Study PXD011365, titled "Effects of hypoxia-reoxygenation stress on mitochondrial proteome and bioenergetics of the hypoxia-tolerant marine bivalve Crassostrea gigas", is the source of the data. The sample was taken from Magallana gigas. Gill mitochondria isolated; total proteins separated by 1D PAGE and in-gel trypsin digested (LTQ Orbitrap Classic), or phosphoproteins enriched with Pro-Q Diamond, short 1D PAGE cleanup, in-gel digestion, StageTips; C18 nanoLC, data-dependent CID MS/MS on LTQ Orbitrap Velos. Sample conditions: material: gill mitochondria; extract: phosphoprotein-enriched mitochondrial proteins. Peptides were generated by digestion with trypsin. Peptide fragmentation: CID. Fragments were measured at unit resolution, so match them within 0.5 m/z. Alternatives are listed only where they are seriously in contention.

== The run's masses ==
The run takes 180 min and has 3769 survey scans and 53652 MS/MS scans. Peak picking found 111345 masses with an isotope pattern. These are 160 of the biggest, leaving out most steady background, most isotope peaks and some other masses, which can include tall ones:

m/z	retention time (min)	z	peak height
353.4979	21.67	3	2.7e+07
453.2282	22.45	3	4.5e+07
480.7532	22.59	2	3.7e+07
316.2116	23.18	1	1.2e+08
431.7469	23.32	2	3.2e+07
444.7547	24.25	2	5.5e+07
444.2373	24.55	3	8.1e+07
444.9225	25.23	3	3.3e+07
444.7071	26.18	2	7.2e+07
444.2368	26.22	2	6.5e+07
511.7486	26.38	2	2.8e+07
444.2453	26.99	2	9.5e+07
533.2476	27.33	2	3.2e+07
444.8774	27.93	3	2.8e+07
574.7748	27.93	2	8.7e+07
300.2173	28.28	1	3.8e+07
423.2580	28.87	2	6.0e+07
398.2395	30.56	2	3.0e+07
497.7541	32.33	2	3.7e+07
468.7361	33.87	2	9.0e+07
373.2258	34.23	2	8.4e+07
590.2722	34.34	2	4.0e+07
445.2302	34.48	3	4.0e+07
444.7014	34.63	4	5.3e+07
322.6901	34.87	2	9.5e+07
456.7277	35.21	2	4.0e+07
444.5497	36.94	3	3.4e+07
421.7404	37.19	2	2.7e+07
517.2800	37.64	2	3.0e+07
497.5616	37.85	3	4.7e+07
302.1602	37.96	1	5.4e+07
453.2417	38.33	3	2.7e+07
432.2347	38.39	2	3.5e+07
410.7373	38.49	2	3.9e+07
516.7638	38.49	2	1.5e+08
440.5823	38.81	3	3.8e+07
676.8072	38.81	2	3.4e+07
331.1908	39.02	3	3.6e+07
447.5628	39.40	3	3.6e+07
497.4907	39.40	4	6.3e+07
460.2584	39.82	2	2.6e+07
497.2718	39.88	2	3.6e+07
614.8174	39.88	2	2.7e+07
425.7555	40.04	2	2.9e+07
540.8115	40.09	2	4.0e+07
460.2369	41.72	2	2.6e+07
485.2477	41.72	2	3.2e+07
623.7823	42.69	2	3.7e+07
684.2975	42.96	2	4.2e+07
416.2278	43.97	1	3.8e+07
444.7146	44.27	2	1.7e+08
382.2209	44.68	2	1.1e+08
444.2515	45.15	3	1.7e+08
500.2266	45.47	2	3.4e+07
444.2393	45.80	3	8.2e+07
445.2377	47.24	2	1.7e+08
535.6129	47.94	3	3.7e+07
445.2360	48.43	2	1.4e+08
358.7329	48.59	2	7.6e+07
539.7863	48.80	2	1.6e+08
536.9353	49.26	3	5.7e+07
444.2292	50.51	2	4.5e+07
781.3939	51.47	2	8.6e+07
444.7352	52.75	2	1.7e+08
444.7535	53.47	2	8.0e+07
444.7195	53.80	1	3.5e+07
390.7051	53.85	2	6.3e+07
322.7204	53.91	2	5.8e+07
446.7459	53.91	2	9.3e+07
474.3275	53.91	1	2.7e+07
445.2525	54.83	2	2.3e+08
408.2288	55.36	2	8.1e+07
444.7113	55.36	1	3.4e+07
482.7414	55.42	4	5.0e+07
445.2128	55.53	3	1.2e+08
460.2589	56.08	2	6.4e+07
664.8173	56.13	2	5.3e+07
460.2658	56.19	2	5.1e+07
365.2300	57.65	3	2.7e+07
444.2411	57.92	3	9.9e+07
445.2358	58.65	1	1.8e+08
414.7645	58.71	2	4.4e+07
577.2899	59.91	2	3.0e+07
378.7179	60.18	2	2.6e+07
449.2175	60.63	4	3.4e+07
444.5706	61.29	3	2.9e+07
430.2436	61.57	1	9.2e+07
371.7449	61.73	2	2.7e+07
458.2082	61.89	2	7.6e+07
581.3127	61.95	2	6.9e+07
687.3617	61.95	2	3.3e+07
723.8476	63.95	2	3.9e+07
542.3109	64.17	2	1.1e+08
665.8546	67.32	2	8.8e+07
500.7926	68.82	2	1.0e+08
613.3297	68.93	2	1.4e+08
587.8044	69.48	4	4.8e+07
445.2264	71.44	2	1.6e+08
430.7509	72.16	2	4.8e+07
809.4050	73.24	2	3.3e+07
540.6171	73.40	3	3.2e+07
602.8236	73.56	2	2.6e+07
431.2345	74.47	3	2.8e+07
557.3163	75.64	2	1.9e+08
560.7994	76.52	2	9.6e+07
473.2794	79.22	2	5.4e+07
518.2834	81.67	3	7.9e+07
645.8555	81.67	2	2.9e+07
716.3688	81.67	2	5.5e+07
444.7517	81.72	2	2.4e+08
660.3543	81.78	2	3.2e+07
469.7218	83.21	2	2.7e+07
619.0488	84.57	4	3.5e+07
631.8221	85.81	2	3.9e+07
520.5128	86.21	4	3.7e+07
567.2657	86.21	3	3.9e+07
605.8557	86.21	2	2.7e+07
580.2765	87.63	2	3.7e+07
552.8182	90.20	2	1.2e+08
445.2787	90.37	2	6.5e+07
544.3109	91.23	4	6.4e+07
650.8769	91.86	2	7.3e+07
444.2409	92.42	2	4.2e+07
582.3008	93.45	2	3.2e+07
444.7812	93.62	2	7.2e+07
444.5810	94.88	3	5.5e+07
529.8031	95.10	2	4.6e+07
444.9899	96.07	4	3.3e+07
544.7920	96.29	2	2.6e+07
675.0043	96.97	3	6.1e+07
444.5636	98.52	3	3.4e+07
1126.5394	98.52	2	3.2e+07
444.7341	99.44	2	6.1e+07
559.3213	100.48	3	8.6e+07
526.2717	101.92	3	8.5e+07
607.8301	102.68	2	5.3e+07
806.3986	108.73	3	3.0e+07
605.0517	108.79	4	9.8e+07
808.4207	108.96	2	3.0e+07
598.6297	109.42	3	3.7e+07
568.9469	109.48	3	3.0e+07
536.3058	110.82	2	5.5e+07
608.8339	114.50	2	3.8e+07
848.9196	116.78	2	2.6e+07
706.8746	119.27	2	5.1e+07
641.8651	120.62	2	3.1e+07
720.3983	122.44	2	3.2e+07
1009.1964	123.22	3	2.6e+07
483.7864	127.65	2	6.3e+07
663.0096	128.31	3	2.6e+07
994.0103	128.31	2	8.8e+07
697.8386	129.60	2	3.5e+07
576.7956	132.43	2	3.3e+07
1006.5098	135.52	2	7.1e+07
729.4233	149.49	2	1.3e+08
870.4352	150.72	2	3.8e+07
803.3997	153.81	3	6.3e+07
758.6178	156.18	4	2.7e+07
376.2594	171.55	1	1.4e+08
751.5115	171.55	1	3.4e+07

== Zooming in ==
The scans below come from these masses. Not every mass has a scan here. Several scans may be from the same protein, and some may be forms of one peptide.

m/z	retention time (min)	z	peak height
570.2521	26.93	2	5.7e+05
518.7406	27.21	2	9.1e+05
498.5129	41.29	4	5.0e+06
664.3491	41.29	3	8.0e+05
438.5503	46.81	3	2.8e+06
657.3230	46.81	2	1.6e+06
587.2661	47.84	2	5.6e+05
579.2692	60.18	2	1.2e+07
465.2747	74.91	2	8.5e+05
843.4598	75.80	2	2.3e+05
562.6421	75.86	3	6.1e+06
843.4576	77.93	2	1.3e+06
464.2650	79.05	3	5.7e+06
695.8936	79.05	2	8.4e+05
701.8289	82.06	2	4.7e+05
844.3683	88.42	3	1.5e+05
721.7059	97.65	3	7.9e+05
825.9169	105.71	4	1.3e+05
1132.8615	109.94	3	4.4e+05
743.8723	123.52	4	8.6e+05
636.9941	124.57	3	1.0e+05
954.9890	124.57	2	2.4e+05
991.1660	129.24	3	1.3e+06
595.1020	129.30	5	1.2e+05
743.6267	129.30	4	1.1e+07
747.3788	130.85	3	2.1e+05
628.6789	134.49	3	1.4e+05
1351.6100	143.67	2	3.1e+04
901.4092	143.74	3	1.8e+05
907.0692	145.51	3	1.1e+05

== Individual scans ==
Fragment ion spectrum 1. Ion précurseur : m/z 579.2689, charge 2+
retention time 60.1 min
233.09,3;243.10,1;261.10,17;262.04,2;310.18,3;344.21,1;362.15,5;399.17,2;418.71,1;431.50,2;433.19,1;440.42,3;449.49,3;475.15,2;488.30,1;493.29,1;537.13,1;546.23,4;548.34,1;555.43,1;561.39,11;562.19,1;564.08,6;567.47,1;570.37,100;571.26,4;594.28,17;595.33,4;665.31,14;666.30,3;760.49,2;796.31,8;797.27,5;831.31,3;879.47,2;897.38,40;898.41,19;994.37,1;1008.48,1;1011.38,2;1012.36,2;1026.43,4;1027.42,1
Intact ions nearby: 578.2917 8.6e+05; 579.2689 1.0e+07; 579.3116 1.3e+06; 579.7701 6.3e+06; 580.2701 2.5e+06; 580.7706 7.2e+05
Proposed peptides:
#1 METMAGNLYK | 0.99
Fragment matches: 233.09 [a_2] | 261.10 [b_2] | 310.18 [y_2] | 362.15 [b_3] | 475.15 [b_4-H2O] | 546.23 [b_5-H2O] | 564.08 [b_5] | 570.37 [precursor-H2O++] | 594.28 [y_5] | 595.33 [y_5 13C] | 665.31 [y_6] | 666.30 [y_6 13C] | 796.31 [y_7] | 797.27 [y_7 13C] | 831.31 [b_8-NH3] | 897.38 [y_8] | 898.41 [y_8 13C] | 1011.38 [b_9] | 1012.36 [b_9 13C] | 1026.43 [y_9] | 1027.42 [y_9 13C]

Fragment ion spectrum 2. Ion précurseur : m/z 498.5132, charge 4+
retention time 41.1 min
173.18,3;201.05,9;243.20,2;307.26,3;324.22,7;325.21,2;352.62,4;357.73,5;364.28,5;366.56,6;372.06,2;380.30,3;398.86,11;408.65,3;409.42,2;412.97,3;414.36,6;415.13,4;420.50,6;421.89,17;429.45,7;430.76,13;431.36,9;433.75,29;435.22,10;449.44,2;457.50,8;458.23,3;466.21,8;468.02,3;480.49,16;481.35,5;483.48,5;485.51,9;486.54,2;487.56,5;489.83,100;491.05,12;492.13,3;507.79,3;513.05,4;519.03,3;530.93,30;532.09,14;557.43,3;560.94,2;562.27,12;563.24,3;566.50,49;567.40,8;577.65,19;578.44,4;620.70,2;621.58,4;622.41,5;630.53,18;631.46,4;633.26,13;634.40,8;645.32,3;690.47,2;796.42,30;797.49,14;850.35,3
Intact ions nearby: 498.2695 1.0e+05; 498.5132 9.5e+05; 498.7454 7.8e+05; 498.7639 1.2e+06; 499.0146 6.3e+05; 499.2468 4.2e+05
Proposed peptides:
#1 LEHGPPTQATVTREDAIR | 0.99
Fragment matches: 243.20 [b_2] | 430.76 [b_8++ or y_7++] | 466.21 [b_9++] | 480.49 [y_8++] | 530.93 [y_9++] | 566.50 [y_10++ or b_11++] | 630.53 [y_11++]

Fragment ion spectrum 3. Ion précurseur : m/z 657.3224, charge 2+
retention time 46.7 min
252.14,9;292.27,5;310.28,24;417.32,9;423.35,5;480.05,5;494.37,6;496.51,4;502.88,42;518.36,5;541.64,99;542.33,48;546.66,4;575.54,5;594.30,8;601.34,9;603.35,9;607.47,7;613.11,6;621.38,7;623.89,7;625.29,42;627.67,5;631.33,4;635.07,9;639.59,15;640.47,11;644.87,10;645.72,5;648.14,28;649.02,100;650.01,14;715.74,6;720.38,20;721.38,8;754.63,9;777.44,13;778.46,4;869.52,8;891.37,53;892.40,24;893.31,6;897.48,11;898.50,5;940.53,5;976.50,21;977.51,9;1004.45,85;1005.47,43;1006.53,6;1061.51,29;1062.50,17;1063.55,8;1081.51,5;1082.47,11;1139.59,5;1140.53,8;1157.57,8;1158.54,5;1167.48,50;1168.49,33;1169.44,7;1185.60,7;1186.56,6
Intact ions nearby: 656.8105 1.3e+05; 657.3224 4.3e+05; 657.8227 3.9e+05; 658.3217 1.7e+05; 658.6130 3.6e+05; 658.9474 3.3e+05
Compared with scan 1, this peptide measures about 156.11 Da heavier. Recurring here: scan 1's y_2, y_5 and y_8. Shifted by that mass: scan 1's b_2 to 417.32 (b_3 here), b_3 to 518.36 (b_4 here), b_5 to 720.38 (b_6 here), b_9 to 1167.48 (b_10 here).
Proposed peptides:
#1 RMETMAGNLYK | 0.99
Fragment matches: 292.27 [y_2-H2O] | 310.28 [y_2] | 417.32 [b_3] | 423.35 [y_3] | 502.88 [b_9++] | 518.36 [b_4] | 594.30 [y_5] | 621.38 [a_5] | 631.33 [b_5-H2O] | 648.14 [precursor-H2O++] | 720.38 [b_6] | 721.38 [b_6 13C] | 777.44 [b_7] | 891.37 [b_8] | 892.40 [b_8 13C] | 897.48 [y_8] | 898.50 [y_8 13C] | 976.50 [a_9] | 1004.45 [b_9] | 1005.47 [b_9 13C] | 1140.53 [y_10-NH3] | 1157.57 [y_10] | 1158.54 [y_10 13C] | 1167.48 [b_10] | 1168.49 [b_10 13C]

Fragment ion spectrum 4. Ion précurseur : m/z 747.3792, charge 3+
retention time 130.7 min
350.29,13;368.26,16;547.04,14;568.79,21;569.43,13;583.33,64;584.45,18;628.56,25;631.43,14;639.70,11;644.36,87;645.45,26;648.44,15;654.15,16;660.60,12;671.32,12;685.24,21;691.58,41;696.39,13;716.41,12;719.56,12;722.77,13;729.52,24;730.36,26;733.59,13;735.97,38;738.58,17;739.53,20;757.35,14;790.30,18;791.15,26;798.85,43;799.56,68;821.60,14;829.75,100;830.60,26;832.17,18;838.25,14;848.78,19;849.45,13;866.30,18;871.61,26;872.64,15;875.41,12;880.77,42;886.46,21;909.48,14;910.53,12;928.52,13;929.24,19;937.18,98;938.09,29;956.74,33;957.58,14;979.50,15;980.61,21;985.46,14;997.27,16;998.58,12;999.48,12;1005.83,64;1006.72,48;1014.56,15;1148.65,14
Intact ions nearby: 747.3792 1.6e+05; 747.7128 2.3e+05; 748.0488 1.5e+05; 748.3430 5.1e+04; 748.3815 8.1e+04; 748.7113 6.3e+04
Proposed peptides:
#1 KDPEIPLGELYNNIYIHPD | 0.99
Fragment matches: 368.26 [y_3] | 547.04 [b_10++] | 583.33 [b_5] | 584.45 [b_5 13C] | 628.56 [b_11++] | 631.43 [y_10++] | 644.36 [y_5] | 645.45 [y_5 13C] | 733.59 [b_13-H2O++] | 757.35 [y_6] | 798.85 [b_14++] | 829.75 [y_14++] | 871.61 [y_7 or b_15-H2O++] | 880.77 [b_15++] | 937.18 [b_16++] | 979.50 [b_9] | 985.46 [y_8] | 1005.83 [b_17++] | 1148.65 [y_9]

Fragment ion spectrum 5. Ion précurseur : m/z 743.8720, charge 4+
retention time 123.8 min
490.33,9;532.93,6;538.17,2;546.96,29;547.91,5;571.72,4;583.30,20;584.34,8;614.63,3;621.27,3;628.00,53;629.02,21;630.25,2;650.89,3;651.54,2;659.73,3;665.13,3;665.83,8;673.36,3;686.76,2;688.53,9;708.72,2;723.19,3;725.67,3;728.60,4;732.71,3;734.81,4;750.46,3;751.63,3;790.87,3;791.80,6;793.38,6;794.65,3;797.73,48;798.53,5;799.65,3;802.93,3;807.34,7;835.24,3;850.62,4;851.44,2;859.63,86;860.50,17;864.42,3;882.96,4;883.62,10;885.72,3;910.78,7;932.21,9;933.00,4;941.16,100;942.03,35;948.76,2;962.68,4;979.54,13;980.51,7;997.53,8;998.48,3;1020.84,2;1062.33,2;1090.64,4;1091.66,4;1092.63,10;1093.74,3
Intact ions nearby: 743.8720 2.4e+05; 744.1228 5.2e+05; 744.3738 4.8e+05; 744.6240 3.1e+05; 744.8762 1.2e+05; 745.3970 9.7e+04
Proposed peptides:
#1 KDPEIPLGELYN[Deamidated]NIYIHPDPDYTVR | 0.50
#2 KDPEIPLGELYNN[Deamidated]IYIHPDPDYTVR | 0.45
Fragment matches for the leading candidate: 490.33 [b_9++] | 546.96 [b_10++] | 583.30 [b_5] | 584.34 [b_5 13C] | 628.00 [y_15+++] | 688.53 [y_11++] | 750.46 [y_6] | 797.73 [y_20+++] | 859.63 [y_14++] | 932.21 [y_15-H2O++] | 941.16 [y_15++] | 979.54 [b_9] | 980.51 [b_9 13C] | 1092.63 [b_10] | 1093.74 [b_10 13C]

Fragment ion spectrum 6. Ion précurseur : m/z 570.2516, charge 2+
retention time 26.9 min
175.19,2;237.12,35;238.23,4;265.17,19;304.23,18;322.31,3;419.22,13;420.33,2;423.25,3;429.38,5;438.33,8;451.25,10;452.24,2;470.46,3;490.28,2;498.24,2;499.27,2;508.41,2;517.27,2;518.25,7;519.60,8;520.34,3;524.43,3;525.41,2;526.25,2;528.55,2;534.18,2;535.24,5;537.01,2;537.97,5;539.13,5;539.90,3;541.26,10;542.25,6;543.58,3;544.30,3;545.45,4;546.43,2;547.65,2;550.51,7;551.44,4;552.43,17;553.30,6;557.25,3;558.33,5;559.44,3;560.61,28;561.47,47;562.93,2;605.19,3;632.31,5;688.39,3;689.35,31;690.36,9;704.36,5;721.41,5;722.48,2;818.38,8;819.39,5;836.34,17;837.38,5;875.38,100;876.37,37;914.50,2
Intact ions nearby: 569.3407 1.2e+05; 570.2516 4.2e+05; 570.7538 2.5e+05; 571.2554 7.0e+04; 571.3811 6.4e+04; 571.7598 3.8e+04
Proposed peptides:
#1 SSM[Oxidation]EQEKER | 0.95
Fragment matches: 304.23 [y_2] | 451.25 [b_4] | 452.24 [b_4 13C] | 544.30 [y_4-NH3] | 689.35 [y_5] | 690.36 [y_5 13C] | 836.34 [b_7] | 837.38 [b_7 13C]

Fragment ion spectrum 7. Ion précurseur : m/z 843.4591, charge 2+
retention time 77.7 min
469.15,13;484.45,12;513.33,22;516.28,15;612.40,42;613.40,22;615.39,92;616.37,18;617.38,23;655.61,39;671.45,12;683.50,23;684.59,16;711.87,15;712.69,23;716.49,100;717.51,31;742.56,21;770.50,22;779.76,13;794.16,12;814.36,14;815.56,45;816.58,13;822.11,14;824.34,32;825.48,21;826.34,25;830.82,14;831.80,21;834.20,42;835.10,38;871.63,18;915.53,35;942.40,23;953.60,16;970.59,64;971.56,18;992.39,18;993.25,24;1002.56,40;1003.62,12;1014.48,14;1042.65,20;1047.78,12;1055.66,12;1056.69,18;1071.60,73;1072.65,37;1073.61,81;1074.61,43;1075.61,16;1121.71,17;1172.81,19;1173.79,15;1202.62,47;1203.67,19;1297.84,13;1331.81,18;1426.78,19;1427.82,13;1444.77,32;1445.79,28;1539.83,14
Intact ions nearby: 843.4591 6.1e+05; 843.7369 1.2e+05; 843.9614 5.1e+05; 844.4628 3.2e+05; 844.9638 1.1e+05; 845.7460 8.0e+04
Proposed peptides:
#1 KILEC[Carbamidomethyl]NLVTPEELK | 0.99
Fragment matches: 484.45 [b_4] | 615.39 [y_5] | 716.49 [y_6] | 717.51 [y_6 13C] | 770.50 [b_13++ or y_13-H2O++] | 815.56 [y_7] | 816.58 [y_7 13C] | 834.20 [precursor-H2O++] | 871.63 [b_7] | 953.60 [b_8-NH3] | 970.59 [b_8] | 971.56 [b_8 13C] | 1042.65 [y_9] | 1071.60 [b_9] | 1072.65 [b_9 13C] | 1202.62 [y_10] | 1203.67 [y_10 13C] | 1297.84 [b_11] | 1331.81 [y_11] | 1426.78 [b_12] | 1427.82 [b_12 13C] | 1444.77 [y_12] | 1445.79 [y_12 13C] | 1539.83 [b_13]

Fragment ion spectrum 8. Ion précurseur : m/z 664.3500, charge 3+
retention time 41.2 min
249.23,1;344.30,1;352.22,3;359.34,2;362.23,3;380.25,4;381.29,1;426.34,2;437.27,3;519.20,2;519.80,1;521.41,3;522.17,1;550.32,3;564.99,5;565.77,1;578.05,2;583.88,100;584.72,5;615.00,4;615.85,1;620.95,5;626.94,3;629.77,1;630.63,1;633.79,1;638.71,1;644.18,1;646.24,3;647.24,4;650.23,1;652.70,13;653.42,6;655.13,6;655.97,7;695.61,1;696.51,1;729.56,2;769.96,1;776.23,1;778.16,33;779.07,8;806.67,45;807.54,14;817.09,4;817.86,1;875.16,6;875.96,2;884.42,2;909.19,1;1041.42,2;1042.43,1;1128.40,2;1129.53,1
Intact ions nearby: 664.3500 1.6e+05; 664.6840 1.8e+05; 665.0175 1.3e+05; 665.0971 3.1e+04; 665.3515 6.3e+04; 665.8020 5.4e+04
Proposed peptides:
#1 LEHGPPTQATVTREDAIR | 0.90
Fragment matches: 352.22 [a_3] | 359.34 [y_3] | 362.23 [b_3-H2O] | 437.27 [b_4] | 583.88 [y_16+++] | 626.94 [y_17+++] | 729.56 [y_13++] | 778.16 [y_14++] | 806.67 [y_15++] | 817.09 [b_15++] | 875.16 [y_16++]

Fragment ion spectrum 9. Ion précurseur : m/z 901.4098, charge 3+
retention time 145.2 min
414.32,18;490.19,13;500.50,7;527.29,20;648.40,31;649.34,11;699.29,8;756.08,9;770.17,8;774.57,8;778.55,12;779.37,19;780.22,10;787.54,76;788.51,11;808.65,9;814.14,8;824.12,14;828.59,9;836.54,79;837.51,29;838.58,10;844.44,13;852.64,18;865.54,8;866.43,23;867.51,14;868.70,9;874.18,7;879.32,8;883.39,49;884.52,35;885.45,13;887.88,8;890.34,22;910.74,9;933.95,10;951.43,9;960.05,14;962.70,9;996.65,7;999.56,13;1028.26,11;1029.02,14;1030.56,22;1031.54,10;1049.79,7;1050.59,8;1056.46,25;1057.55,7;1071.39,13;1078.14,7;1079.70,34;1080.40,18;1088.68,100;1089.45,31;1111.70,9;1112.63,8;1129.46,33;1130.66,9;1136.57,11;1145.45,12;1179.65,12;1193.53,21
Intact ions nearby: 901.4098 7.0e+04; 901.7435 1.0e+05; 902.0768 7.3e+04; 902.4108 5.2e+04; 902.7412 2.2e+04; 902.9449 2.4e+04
Proposed peptides:
#1 LWNLPC[Carbamidomethyl]VFVC[Carbamidomethyl]ENNGYGMGTSVER | 0.99
Fragment matches: 414.32 [b_3] | 490.19 [y_4] | 500.50 [y_9++] | 527.29 [b_4] | 648.40 [y_6] | 649.34 [y_6 13C] | 779.37 [y_7] | 780.22 [y_7 13C] | 787.54 [y_14++] | 824.12 [b_13++] | 836.54 [y_8] | 837.51 [y_8 13C] | 852.64 [b_14++] | 866.43 [b_7-NH3] | 867.51 [b_7-NH3 13C] | 883.39 [b_7] | 884.52 [b_7 13C] | 910.74 [y_16++] | 933.95 [b_15++] | 960.05 [y_17++] | 962.70 [b_16++] | 999.56 [y_9] | 1028.26 [b_17++] | 1030.56 [b_8] | 1031.54 [b_8 13C] | 1056.46 [y_10] | 1057.55 [y_10 13C] | 1088.68 [y_19++] | 1129.46 [b_9] | 1130.66 [b_9 13C]

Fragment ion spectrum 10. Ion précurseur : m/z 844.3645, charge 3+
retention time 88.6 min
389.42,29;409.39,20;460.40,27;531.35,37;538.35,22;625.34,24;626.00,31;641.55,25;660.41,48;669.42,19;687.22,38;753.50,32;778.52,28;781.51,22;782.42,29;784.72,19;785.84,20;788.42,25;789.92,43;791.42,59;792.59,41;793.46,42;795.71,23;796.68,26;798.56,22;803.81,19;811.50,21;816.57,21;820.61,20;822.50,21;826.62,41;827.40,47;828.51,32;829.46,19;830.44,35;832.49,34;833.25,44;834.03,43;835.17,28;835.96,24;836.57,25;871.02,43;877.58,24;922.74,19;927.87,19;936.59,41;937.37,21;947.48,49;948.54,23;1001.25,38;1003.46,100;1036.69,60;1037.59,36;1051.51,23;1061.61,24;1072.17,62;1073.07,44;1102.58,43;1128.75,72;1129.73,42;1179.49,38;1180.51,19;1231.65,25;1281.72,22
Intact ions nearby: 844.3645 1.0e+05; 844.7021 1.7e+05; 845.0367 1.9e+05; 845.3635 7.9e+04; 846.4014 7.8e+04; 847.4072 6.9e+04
Proposed peptides:
#1 GFC[Carbamidomethyl]HLYSGQEAC[Propionamide]C[Carbamidomethyl]VGMEAAITR | 0.75
#2 anything else | 0.25
Fragment matches: 460.40 [y_4] | 531.35 [y_5] | 626.00 [b_11++] | 641.55 [y_11++] | 660.41 [y_6] | 791.42 [y_7] | 871.02 [b_15++] | 877.58 [y_16++] | 936.59 [b_16++] | 947.48 [y_9] | 948.54 [y_9 13C] | 1001.25 [b_17++] | 1036.69 [b_18++] | 1072.17 [b_19++] | 1128.75 [b_20++] | 1179.49 [b_10] | 1180.51 [b_10 13C] | 1281.72 [y_11]

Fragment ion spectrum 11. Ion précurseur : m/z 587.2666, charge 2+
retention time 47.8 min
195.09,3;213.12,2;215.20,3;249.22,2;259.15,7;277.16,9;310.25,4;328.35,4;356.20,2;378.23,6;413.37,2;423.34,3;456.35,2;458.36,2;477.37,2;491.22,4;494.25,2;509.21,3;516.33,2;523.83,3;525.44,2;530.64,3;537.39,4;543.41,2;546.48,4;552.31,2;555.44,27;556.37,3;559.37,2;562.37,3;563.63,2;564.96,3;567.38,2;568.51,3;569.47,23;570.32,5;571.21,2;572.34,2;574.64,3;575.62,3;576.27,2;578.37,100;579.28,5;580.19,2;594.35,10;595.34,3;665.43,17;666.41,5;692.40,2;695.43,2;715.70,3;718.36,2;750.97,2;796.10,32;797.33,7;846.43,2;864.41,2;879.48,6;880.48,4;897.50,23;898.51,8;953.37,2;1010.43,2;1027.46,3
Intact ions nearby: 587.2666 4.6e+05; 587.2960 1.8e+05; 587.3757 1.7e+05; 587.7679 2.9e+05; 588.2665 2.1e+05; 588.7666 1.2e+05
Compared with scan 1, this peptide measures about 16.00 Da heavier. Recurring here: that scan's y_2, y_5, y_6 and y_8. Shifted by that mass: scan 1's b_2 to 277.16, b_3 to 378.23, b_9 to 1027.46.
Proposed peptides:
#1 M[Oxidation]ETMAGNLYK | 0.99
Fragment matches: 259.15 [b_2-H2O] | 277.16 [b_2] | 310.25 [y_2] | 378.23 [b_3] | 423.34 [y_3] | 491.22 [b_4-H2O] | 509.21 [b_4] | 537.39 [y_4] | 562.37 [b_5-H2O] | 578.37 [precursor-H2O++] | 594.35 [y_5] | 595.34 [y_5 13C] | 665.43 [y_6] | 666.41 [y_6 13C] | 864.41 [b_8] | 879.48 [y_8-H2O] | 897.50 [y_8] | 898.51 [y_8 13C] | 1027.46 [b_9]

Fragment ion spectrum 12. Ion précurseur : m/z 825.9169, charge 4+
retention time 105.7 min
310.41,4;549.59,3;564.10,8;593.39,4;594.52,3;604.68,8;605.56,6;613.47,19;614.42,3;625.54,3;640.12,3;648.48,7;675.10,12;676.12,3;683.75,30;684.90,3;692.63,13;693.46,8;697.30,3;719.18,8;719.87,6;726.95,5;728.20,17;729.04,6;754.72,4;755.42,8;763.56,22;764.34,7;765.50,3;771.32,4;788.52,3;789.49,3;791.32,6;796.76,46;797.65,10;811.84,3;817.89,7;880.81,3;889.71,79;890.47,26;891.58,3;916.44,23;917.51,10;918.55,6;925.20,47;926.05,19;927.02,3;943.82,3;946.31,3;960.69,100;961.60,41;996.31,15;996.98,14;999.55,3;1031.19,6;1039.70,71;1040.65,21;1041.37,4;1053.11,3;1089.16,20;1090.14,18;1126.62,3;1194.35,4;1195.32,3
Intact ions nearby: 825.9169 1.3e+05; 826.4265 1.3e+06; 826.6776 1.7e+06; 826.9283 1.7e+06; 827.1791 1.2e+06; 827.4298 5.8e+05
Proposed peptides: no confident match

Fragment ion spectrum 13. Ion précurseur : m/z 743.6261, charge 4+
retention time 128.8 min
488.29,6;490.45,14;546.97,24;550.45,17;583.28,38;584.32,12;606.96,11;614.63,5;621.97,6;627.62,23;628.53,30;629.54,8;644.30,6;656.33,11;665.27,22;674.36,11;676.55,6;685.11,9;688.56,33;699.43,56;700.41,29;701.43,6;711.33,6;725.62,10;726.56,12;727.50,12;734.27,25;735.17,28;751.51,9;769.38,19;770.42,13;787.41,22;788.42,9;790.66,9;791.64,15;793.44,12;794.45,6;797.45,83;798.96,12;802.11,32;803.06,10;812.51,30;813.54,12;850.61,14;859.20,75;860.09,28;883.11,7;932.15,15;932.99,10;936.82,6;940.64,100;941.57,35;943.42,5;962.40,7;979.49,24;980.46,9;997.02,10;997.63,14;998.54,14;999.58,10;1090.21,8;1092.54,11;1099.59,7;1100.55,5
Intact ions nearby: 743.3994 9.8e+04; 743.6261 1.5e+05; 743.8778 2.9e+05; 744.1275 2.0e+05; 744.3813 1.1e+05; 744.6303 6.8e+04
Against scan 4, the neutral mass is about 731.36 Da heavier. The peaks in common include scan 4's b_5, b_9, b_10++, b_11++ and b_14++. Moved by the same mass: that scan's y_3 to 1099.59 (y_9 here).
Proposed peptides:
#1 KDPEIPLGELYNNIYIHPDPDYTVR | 0.99
Fragment matches: 490.45 [b_9++] | 546.97 [b_10++] | 550.45 [y_9++] | 583.28 [b_5] | 584.32 [b_5 13C] | 606.96 [y_10++] | 628.53 [b_11++] | 676.55 [b_12-H2O++] | 688.56 [y_11++] | 793.44 [b_7] | 794.45 [b_7 13C] | 797.45 [y_20+++] | 798.96 [b_14++] | 802.11 [y_13++] | 859.20 [y_14++] | 940.64 [y_15++] | 979.49 [b_9] | 980.46 [b_9 13C] | 1090.21 [y_18++] | 1092.54 [b_10] | 1099.59 [y_9] | 1100.55 [y_9 13C]

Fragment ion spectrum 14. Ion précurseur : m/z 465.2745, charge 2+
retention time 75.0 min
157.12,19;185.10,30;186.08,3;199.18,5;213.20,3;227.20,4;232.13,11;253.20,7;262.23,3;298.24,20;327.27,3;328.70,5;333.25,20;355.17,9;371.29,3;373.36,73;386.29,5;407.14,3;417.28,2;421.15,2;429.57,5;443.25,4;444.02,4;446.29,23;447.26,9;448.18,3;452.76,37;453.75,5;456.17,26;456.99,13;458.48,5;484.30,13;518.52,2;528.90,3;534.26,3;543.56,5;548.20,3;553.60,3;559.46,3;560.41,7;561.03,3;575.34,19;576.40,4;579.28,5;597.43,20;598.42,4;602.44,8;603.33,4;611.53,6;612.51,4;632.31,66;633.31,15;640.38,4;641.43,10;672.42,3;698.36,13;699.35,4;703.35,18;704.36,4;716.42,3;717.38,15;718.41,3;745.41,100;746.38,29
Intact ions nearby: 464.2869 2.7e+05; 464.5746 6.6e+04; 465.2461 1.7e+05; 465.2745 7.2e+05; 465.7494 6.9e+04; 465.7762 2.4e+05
Proposed peptides:
#1 AILGELTGR | 0.99
Fragment matches: 157.12 [a_2 or y_1-H2O] | 185.10 [b_2] | 232.13 [y_2] | 298.24 [b_3] | 327.27 [a_4] | 333.25 [y_3] | 355.17 [b_4] | 373.36 [y_7++] | 446.29 [y_4] | 447.26 [y_4 13C] | 456.17 [precursor-H2O++] | 484.30 [b_5] | 575.34 [y_5] | 576.40 [y_5 13C] | 579.28 [b_6-H2O] | 597.43 [b_6] | 598.42 [b_6 13C] | 632.31 [y_6] | 633.31 [y_6 13C] | 698.36 [b_7] | 699.35 [b_7 13C] | 745.41 [y_7] | 746.38 [y_7 13C]

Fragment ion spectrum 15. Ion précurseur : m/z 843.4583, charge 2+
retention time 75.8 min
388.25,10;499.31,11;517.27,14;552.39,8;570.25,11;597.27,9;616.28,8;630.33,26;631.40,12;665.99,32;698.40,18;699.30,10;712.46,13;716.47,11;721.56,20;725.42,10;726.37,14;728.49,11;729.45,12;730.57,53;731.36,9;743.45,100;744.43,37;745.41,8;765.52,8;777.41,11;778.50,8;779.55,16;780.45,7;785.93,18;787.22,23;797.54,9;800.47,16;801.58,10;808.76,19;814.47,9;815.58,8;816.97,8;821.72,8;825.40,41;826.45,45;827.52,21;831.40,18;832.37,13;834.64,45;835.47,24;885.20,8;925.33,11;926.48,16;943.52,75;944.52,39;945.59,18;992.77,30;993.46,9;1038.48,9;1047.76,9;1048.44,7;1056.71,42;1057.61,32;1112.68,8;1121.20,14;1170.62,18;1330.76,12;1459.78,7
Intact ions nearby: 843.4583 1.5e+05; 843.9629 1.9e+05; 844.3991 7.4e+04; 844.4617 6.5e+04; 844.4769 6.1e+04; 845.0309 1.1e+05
Proposed peptides:
#1 ILEC[Carbamidomethyl]NLVTPEELKK | 0.99
Fragment matches: 388.25 [y_3] | 499.31 [y_4-H2O] | 517.27 [y_4] | 630.33 [b_5] | 631.40 [b_5 13C] | 665.99 [y_11++] | 725.42 [b_6-H2O or y_6-H2O] | 726.37 [b_6-NH3] | 730.57 [y_12++] | 743.45 [y_6 or b_6] | 787.22 [y_13++] | 814.47 [a_7] | 825.40 [b_7-NH3] | 834.64 [precursor-H2O++] | 926.48 [b_8-NH3] | 943.52 [y_8 or b_8] | 1056.71 [y_9] | 1057.61 [y_9 13C] | 1170.62 [y_10] | 1330.76 [y_11] | 1459.78 [y_12]

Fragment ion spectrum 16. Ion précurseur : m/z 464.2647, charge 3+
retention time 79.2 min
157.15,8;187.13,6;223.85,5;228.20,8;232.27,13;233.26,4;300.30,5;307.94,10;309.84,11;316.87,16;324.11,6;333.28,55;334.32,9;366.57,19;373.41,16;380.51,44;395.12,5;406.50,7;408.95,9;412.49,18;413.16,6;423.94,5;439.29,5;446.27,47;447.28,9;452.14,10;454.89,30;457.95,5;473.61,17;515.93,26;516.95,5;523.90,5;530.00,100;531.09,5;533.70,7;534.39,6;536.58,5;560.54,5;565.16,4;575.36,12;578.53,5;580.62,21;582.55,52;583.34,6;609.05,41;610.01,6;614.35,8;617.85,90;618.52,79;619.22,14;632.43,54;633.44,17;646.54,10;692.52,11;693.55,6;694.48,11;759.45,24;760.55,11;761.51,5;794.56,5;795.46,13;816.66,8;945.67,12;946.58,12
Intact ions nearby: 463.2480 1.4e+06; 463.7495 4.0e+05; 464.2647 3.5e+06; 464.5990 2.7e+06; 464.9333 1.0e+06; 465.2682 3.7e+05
Against scan 14, this peptide measures about 461.24 Da heavier. Recurring here: scan 14's y_2, y_3, y_4, y_5, y_6 and y_7++. Shifted by that mass: scan 14's b_2 to 646.54 (b_7 here), b_3 to 759.45 (b_8 here), b_4 to 816.66 (b_9 here), b_5 to 945.67 (b_10 here).
Proposed peptides:
#1 GVAPHAILGELTGR | 0.99
Fragment matches: 157.15 [b_2] | 223.85 [y_4++] | 228.20 [b_3] | 232.27 [y_2] | 316.87 [y_6++] | 333.28 [y_3] | 373.41 [y_7++] | 380.51 [b_8++] | 408.95 [b_9++] | 412.49 [y_12+++] | 446.27 [y_4] | 447.28 [y_4 13C] | 473.61 [b_10++] | 530.00 [b_11++] | 575.36 [y_5] | 580.62 [b_12++] | 582.55 [y_11++] | 609.05 [b_13++] | 614.35 [y_6-H2O] | 617.85 [y_12++] | 632.43 [y_6] | 633.44 [y_6 13C] | 646.54 [b_7] | 759.45 [b_8] | 760.55 [b_8 13C] | 816.66 [b_9] | 945.67 [b_10]

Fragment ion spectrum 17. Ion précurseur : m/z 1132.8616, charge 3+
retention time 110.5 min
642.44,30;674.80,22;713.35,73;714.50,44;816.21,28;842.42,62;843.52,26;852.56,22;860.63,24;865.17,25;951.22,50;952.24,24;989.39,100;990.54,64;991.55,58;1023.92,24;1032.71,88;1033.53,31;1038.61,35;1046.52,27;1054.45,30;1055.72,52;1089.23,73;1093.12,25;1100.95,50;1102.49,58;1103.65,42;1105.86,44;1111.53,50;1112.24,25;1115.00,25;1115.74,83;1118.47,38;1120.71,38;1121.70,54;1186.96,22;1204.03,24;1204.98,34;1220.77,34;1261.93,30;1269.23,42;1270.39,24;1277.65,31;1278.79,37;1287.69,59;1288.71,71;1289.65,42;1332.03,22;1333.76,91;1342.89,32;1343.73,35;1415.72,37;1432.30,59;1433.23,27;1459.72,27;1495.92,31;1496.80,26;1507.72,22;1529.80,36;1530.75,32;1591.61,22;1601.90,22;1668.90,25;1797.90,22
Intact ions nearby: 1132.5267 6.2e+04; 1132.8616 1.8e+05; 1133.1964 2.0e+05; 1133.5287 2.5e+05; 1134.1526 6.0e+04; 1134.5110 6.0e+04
Proposed peptides:
#1 YENKPNIC[Carbamidomethyl]VTLYGDGAANQGQLFEAYNM[Oxidation]AK via the M+1 peak | 0.25
#2 YEN[Deamidated]KPNIC[Carbamidomethyl]VTLYGDGAANQGQLFEAYNM[Oxidation]AK | 0.25
#3 YENKPN[Deamidated]IC[Carbamidomethyl]VTLYGDGAANQGQLFEAYNM[Oxidation]AK | 0.20
#4 anything else | 0.30
Fragment matches for the leading candidate: 642.44 [y_5] | 713.35 [y_6] | 714.50 [y_6 13C] | 842.42 [y_7] | 843.52 [y_7 13C] | 865.17 [y_16++] | 951.22 [y_18++] | 989.39 [y_8] | 990.54 [y_8 13C] | 1023.92 [y_19-NH3++ or y_19-H2O++] | 1032.71 [y_19++] | 1089.23 [y_20++] | 1102.49 [y_9] | 1103.65 [y_9 13C] | 1118.47 [b_9] | 1204.03 [b_22++] | 1269.23 [y_23++] | 1277.65 [b_23++] | 1287.69 [y_11] | 1415.72 [y_12] | 1529.80 [y_13] | 1530.75 [y_13 13C]

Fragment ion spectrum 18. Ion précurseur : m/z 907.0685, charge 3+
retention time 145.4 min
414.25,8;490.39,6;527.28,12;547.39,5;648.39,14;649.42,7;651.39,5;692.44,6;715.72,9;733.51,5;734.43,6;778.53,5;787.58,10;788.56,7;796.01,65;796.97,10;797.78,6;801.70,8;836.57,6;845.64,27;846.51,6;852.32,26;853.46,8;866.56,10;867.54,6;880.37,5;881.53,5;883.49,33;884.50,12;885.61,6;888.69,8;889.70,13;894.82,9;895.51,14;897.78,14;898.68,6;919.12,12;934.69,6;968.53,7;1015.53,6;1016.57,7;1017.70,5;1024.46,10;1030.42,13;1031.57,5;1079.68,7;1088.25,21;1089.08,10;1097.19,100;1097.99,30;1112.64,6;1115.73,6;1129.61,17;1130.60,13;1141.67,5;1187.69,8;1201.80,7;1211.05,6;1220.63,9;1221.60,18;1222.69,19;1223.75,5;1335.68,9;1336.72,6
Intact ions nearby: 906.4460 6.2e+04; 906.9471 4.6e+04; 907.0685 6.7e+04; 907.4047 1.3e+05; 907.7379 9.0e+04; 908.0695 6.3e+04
Compared with scan 9, the neutral mass is about 16.98 Da heavier. The peaks in common include scan 9's b_3, b_4, b_7, b_8, b_9, y_4 and y_6. Shifted by that mass, divided by the ion's charge: that scan's y_14++ to 796.01, y_16++ to 919.12, y_17++ to 968.53, y_19++ to 1097.19.
Proposed peptides:
#1 LWNLPC[Carbamidomethyl]VFVC[Carbamidomethyl]ENN[Deamidated]GYGM[Oxidation]GTSVER | 0.85
#2 LWNLPC[Carbamidomethyl]VFVC[Carbamidomethyl]EN[Deamidated]NGYGM[Oxidation]GTSVER | 0.05
Fragment matches for the leading candidate: 414.25 [b_3] | 490.39 [y_4] | 527.28 [b_4] | 648.39 [y_6] | 649.42 [y_6 13C] | 651.39 [y_12++] | 715.72 [y_13++] | 796.01 [y_14++] | 845.64 [y_15++] | 852.32 [y_8] | 853.46 [y_8 13C] | 883.49 [b_7] | 884.50 [b_7 13C] | 919.12 [y_16++] | 968.53 [y_17++] | 1015.53 [y_9] | 1030.42 [b_8] | 1031.57 [b_8 13C] | 1097.19 [y_19++] | 1112.64 [b_9-NH3] | 1129.61 [b_9] | 1130.60 [b_9 13C]

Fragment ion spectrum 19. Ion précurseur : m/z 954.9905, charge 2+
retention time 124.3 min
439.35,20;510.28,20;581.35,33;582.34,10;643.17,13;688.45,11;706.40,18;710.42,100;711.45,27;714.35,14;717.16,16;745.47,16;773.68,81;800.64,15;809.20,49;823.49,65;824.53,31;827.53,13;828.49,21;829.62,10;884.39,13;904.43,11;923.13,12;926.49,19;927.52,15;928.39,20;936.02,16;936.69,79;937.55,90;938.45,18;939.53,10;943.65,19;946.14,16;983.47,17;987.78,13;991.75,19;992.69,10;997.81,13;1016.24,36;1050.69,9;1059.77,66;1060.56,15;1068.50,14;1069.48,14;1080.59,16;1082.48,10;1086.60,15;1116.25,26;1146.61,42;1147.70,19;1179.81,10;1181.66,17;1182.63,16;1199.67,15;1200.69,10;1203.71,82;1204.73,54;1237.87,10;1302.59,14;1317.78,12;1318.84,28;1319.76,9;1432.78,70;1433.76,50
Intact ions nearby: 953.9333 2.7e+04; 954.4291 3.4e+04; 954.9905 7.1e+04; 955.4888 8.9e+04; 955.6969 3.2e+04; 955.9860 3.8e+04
Proposed peptides:
#1 EYALNN[Deamidated]GPILIEAATYR | 0.85
#2 EYALN[Deamidated]NGPILIEAATYR | 0.10
Fragment matches for the leading candidate: 439.35 [y_3] | 510.28 [y_4] | 581.35 [y_5] | 582.34 [y_5 13C] | 706.40 [b_6] | 710.42 [y_6] | 711.45 [y_6 13C] | 717.16 [y_13++] | 773.68 [y_14++] | 809.20 [y_15++] | 823.49 [y_7] | 824.53 [y_7 13C] | 936.69 [y_8] | 946.14 [precursor-H2O++] | 1068.50 [b_10-H2O] | 1069.48 [b_10-NH3] | 1086.60 [b_10] | 1146.61 [y_10] | 1147.70 [y_10 13C] | 1181.66 [b_11-H2O] | 1199.67 [b_11] | 1200.69 [b_11 13C] | 1203.71 [y_11] | 1204.73 [y_11 13C] | 1318.84 [y_12] | 1319.76 [y_12 13C] | 1432.78 [y_13] | 1433.76 [y_13 13C]

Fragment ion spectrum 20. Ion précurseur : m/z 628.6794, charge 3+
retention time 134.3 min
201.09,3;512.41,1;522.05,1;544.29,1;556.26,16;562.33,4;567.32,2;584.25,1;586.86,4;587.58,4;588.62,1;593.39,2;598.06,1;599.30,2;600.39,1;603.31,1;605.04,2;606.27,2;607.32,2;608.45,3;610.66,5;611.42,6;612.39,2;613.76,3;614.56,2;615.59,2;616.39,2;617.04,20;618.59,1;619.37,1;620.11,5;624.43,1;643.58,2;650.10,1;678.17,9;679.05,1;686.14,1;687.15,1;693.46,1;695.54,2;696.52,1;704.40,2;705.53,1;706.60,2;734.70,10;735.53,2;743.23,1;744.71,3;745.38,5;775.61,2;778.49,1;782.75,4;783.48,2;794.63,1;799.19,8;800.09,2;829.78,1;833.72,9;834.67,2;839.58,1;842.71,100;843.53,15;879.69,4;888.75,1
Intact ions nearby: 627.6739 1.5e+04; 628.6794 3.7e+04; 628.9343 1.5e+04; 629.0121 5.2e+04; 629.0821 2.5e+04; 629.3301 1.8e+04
Proposed peptides:
#1 AESELQALYALQALVHK | 0.60
#2 AESELQALYALQAVIHK | 0.10
#3 anything else | 0.30
Fragment matches for the leading candidate: 201.09 [b_2] | 556.26 [y_15-H2O+++] | 562.33 [y_15+++] | 567.32 [y_5] | 678.17 [y_12++] | 695.54 [y_6] | 696.52 [y_6 13C] | 734.70 [y_13++] | 799.19 [y_14++] | 833.72 [y_15-H2O++] | 842.71 [y_15++] | 879.69 [y_8]

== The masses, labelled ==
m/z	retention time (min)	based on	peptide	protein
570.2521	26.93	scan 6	SSM[Oxidation]EQEKER	Eukaryotic translation initiation factor 4 gamma 1 (A0A8W8KB31)
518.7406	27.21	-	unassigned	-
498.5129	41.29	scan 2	LEHGPPTQATVTREDAIR	pyruvate dehydrogenase (acetyl-transferring) (K1QI11)
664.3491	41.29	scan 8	LEHGPPTQATVTREDAIR	pyruvate dehydrogenase (acetyl-transferring) (K1QI11)
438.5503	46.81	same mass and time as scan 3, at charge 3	RMETMAGNLYK	pyruvate dehydrogenase (acetyl-transferring) (K1QI11)
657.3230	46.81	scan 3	RMETMAGNLYK	pyruvate dehydrogenase (acetyl-transferring) (K1QI11)
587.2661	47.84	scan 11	M[Oxidation]ETMAGNLYK	pyruvate dehydrogenase (acetyl-transferring) (K1QI11)
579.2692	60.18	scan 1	METMAGNLYK	pyruvate dehydrogenase (acetyl-transferring) (K1QI11)
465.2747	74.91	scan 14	AILGELTGR	pyruvate dehydrogenase (acetyl-transferring) (K1QI11)
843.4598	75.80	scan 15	ILEC[Carbamidomethyl]NLVTPEELKK	pyruvate dehydrogenase (acetyl-transferring) (K1QI11)
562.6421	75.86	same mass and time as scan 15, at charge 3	ILEC[Carbamidomethyl]NLVTPEELKK	pyruvate dehydrogenase (acetyl-transferring) (K1QI11)
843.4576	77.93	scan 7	KILEC[Carbamidomethyl]NLVTPEELK	pyruvate dehydrogenase (acetyl-transferring) (K1QI11)
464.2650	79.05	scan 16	GVAPHAILGELTGR	pyruvate dehydrogenase (acetyl-transferring) (K1QI11)
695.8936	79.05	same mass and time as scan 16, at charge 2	GVAPHAILGELTGR	pyruvate dehydrogenase (acetyl-transferring) (K1QI11)
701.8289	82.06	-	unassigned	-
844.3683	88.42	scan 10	GFC[Carbamidomethyl]HLYSGQEAC[Propionamide]C[Carbamidomethyl]VGMEAAITR (uncertain)	pyruvate dehydrogenase (acetyl-transferring) (K1QI11), if the peptide is right
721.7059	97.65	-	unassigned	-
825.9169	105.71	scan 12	unassigned	-
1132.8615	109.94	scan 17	YENKPNIC[Carbamidomethyl]VTLYGDGAANQGQLFEAYNM[Oxidation]AK via the M+1 peak (only a guess)	pyruvate dehydrogenase (acetyl-transferring) (K1QI11), if the peptide is right
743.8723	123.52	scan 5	KDPEIPLGELYN[Deamidated]NIYIHPDPDYTVR (site uncertain)	pyruvate dehydrogenase (acetyl-transferring) (K1QI11)
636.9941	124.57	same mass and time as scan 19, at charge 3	EYALNN[Deamidated]GPILIEAATYR (site uncertain)	pyruvate dehydrogenase (acetyl-transferring) (K1QI11)
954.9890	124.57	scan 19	EYALNN[Deamidated]GPILIEAATYR (site uncertain)	pyruvate dehydrogenase (acetyl-transferring) (K1QI11)
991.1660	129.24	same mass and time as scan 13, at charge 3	KDPEIPLGELYNNIYIHPDPDYTVR	pyruvate dehydrogenase (acetyl-transferring) (K1QI11)
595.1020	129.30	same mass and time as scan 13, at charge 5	KDPEIPLGELYNNIYIHPDPDYTVR	pyruvate dehydrogenase (acetyl-transferring) (K1QI11)
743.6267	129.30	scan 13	KDPEIPLGELYNNIYIHPDPDYTVR	pyruvate dehydrogenase (acetyl-transferring) (K1QI11)
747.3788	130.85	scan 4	KDPEIPLGELYNNIYIHPD	pyruvate dehydrogenase (acetyl-transferring) (K1QI11)
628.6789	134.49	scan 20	AESELQALYALQALVHK (uncertain)	-
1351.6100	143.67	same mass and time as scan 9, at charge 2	LWNLPC[Carbamidomethyl]VFVC[Carbamidomethyl]ENNGYGMGTSVER	pyruvate dehydrogenase (acetyl-transferring) (K1QI11)
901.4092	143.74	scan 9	LWNLPC[Carbamidomethyl]VFVC[Carbamidomethyl]ENNGYGMGTSVER	pyruvate dehydrogenase (acetyl-transferring) (K1QI11)
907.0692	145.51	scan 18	LWNLPC[Carbamidomethyl]VFVC[Carbamidomethyl]ENN[Deamidated]GYGM[Oxidation]GTSVER (site uncertain)	pyruvate dehydrogenase (acetyl-transferring) (K1QI11)

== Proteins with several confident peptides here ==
- Scans 1, 2, 3, 4, 5, 7, 8, 9, 11, 13, 14, 15, 16, 18 and 19: 11 peptides of pyruvate dehydrogenase (acetyl-transferring) (CGI_10004181, K1QI11, Magallana gigas). These scans cover residues 45-62, 72-82, 186-199, 271-293, 329-345, 380-394 and 412-436 of its 447 residues. Scans 10 and 17 may belong here too.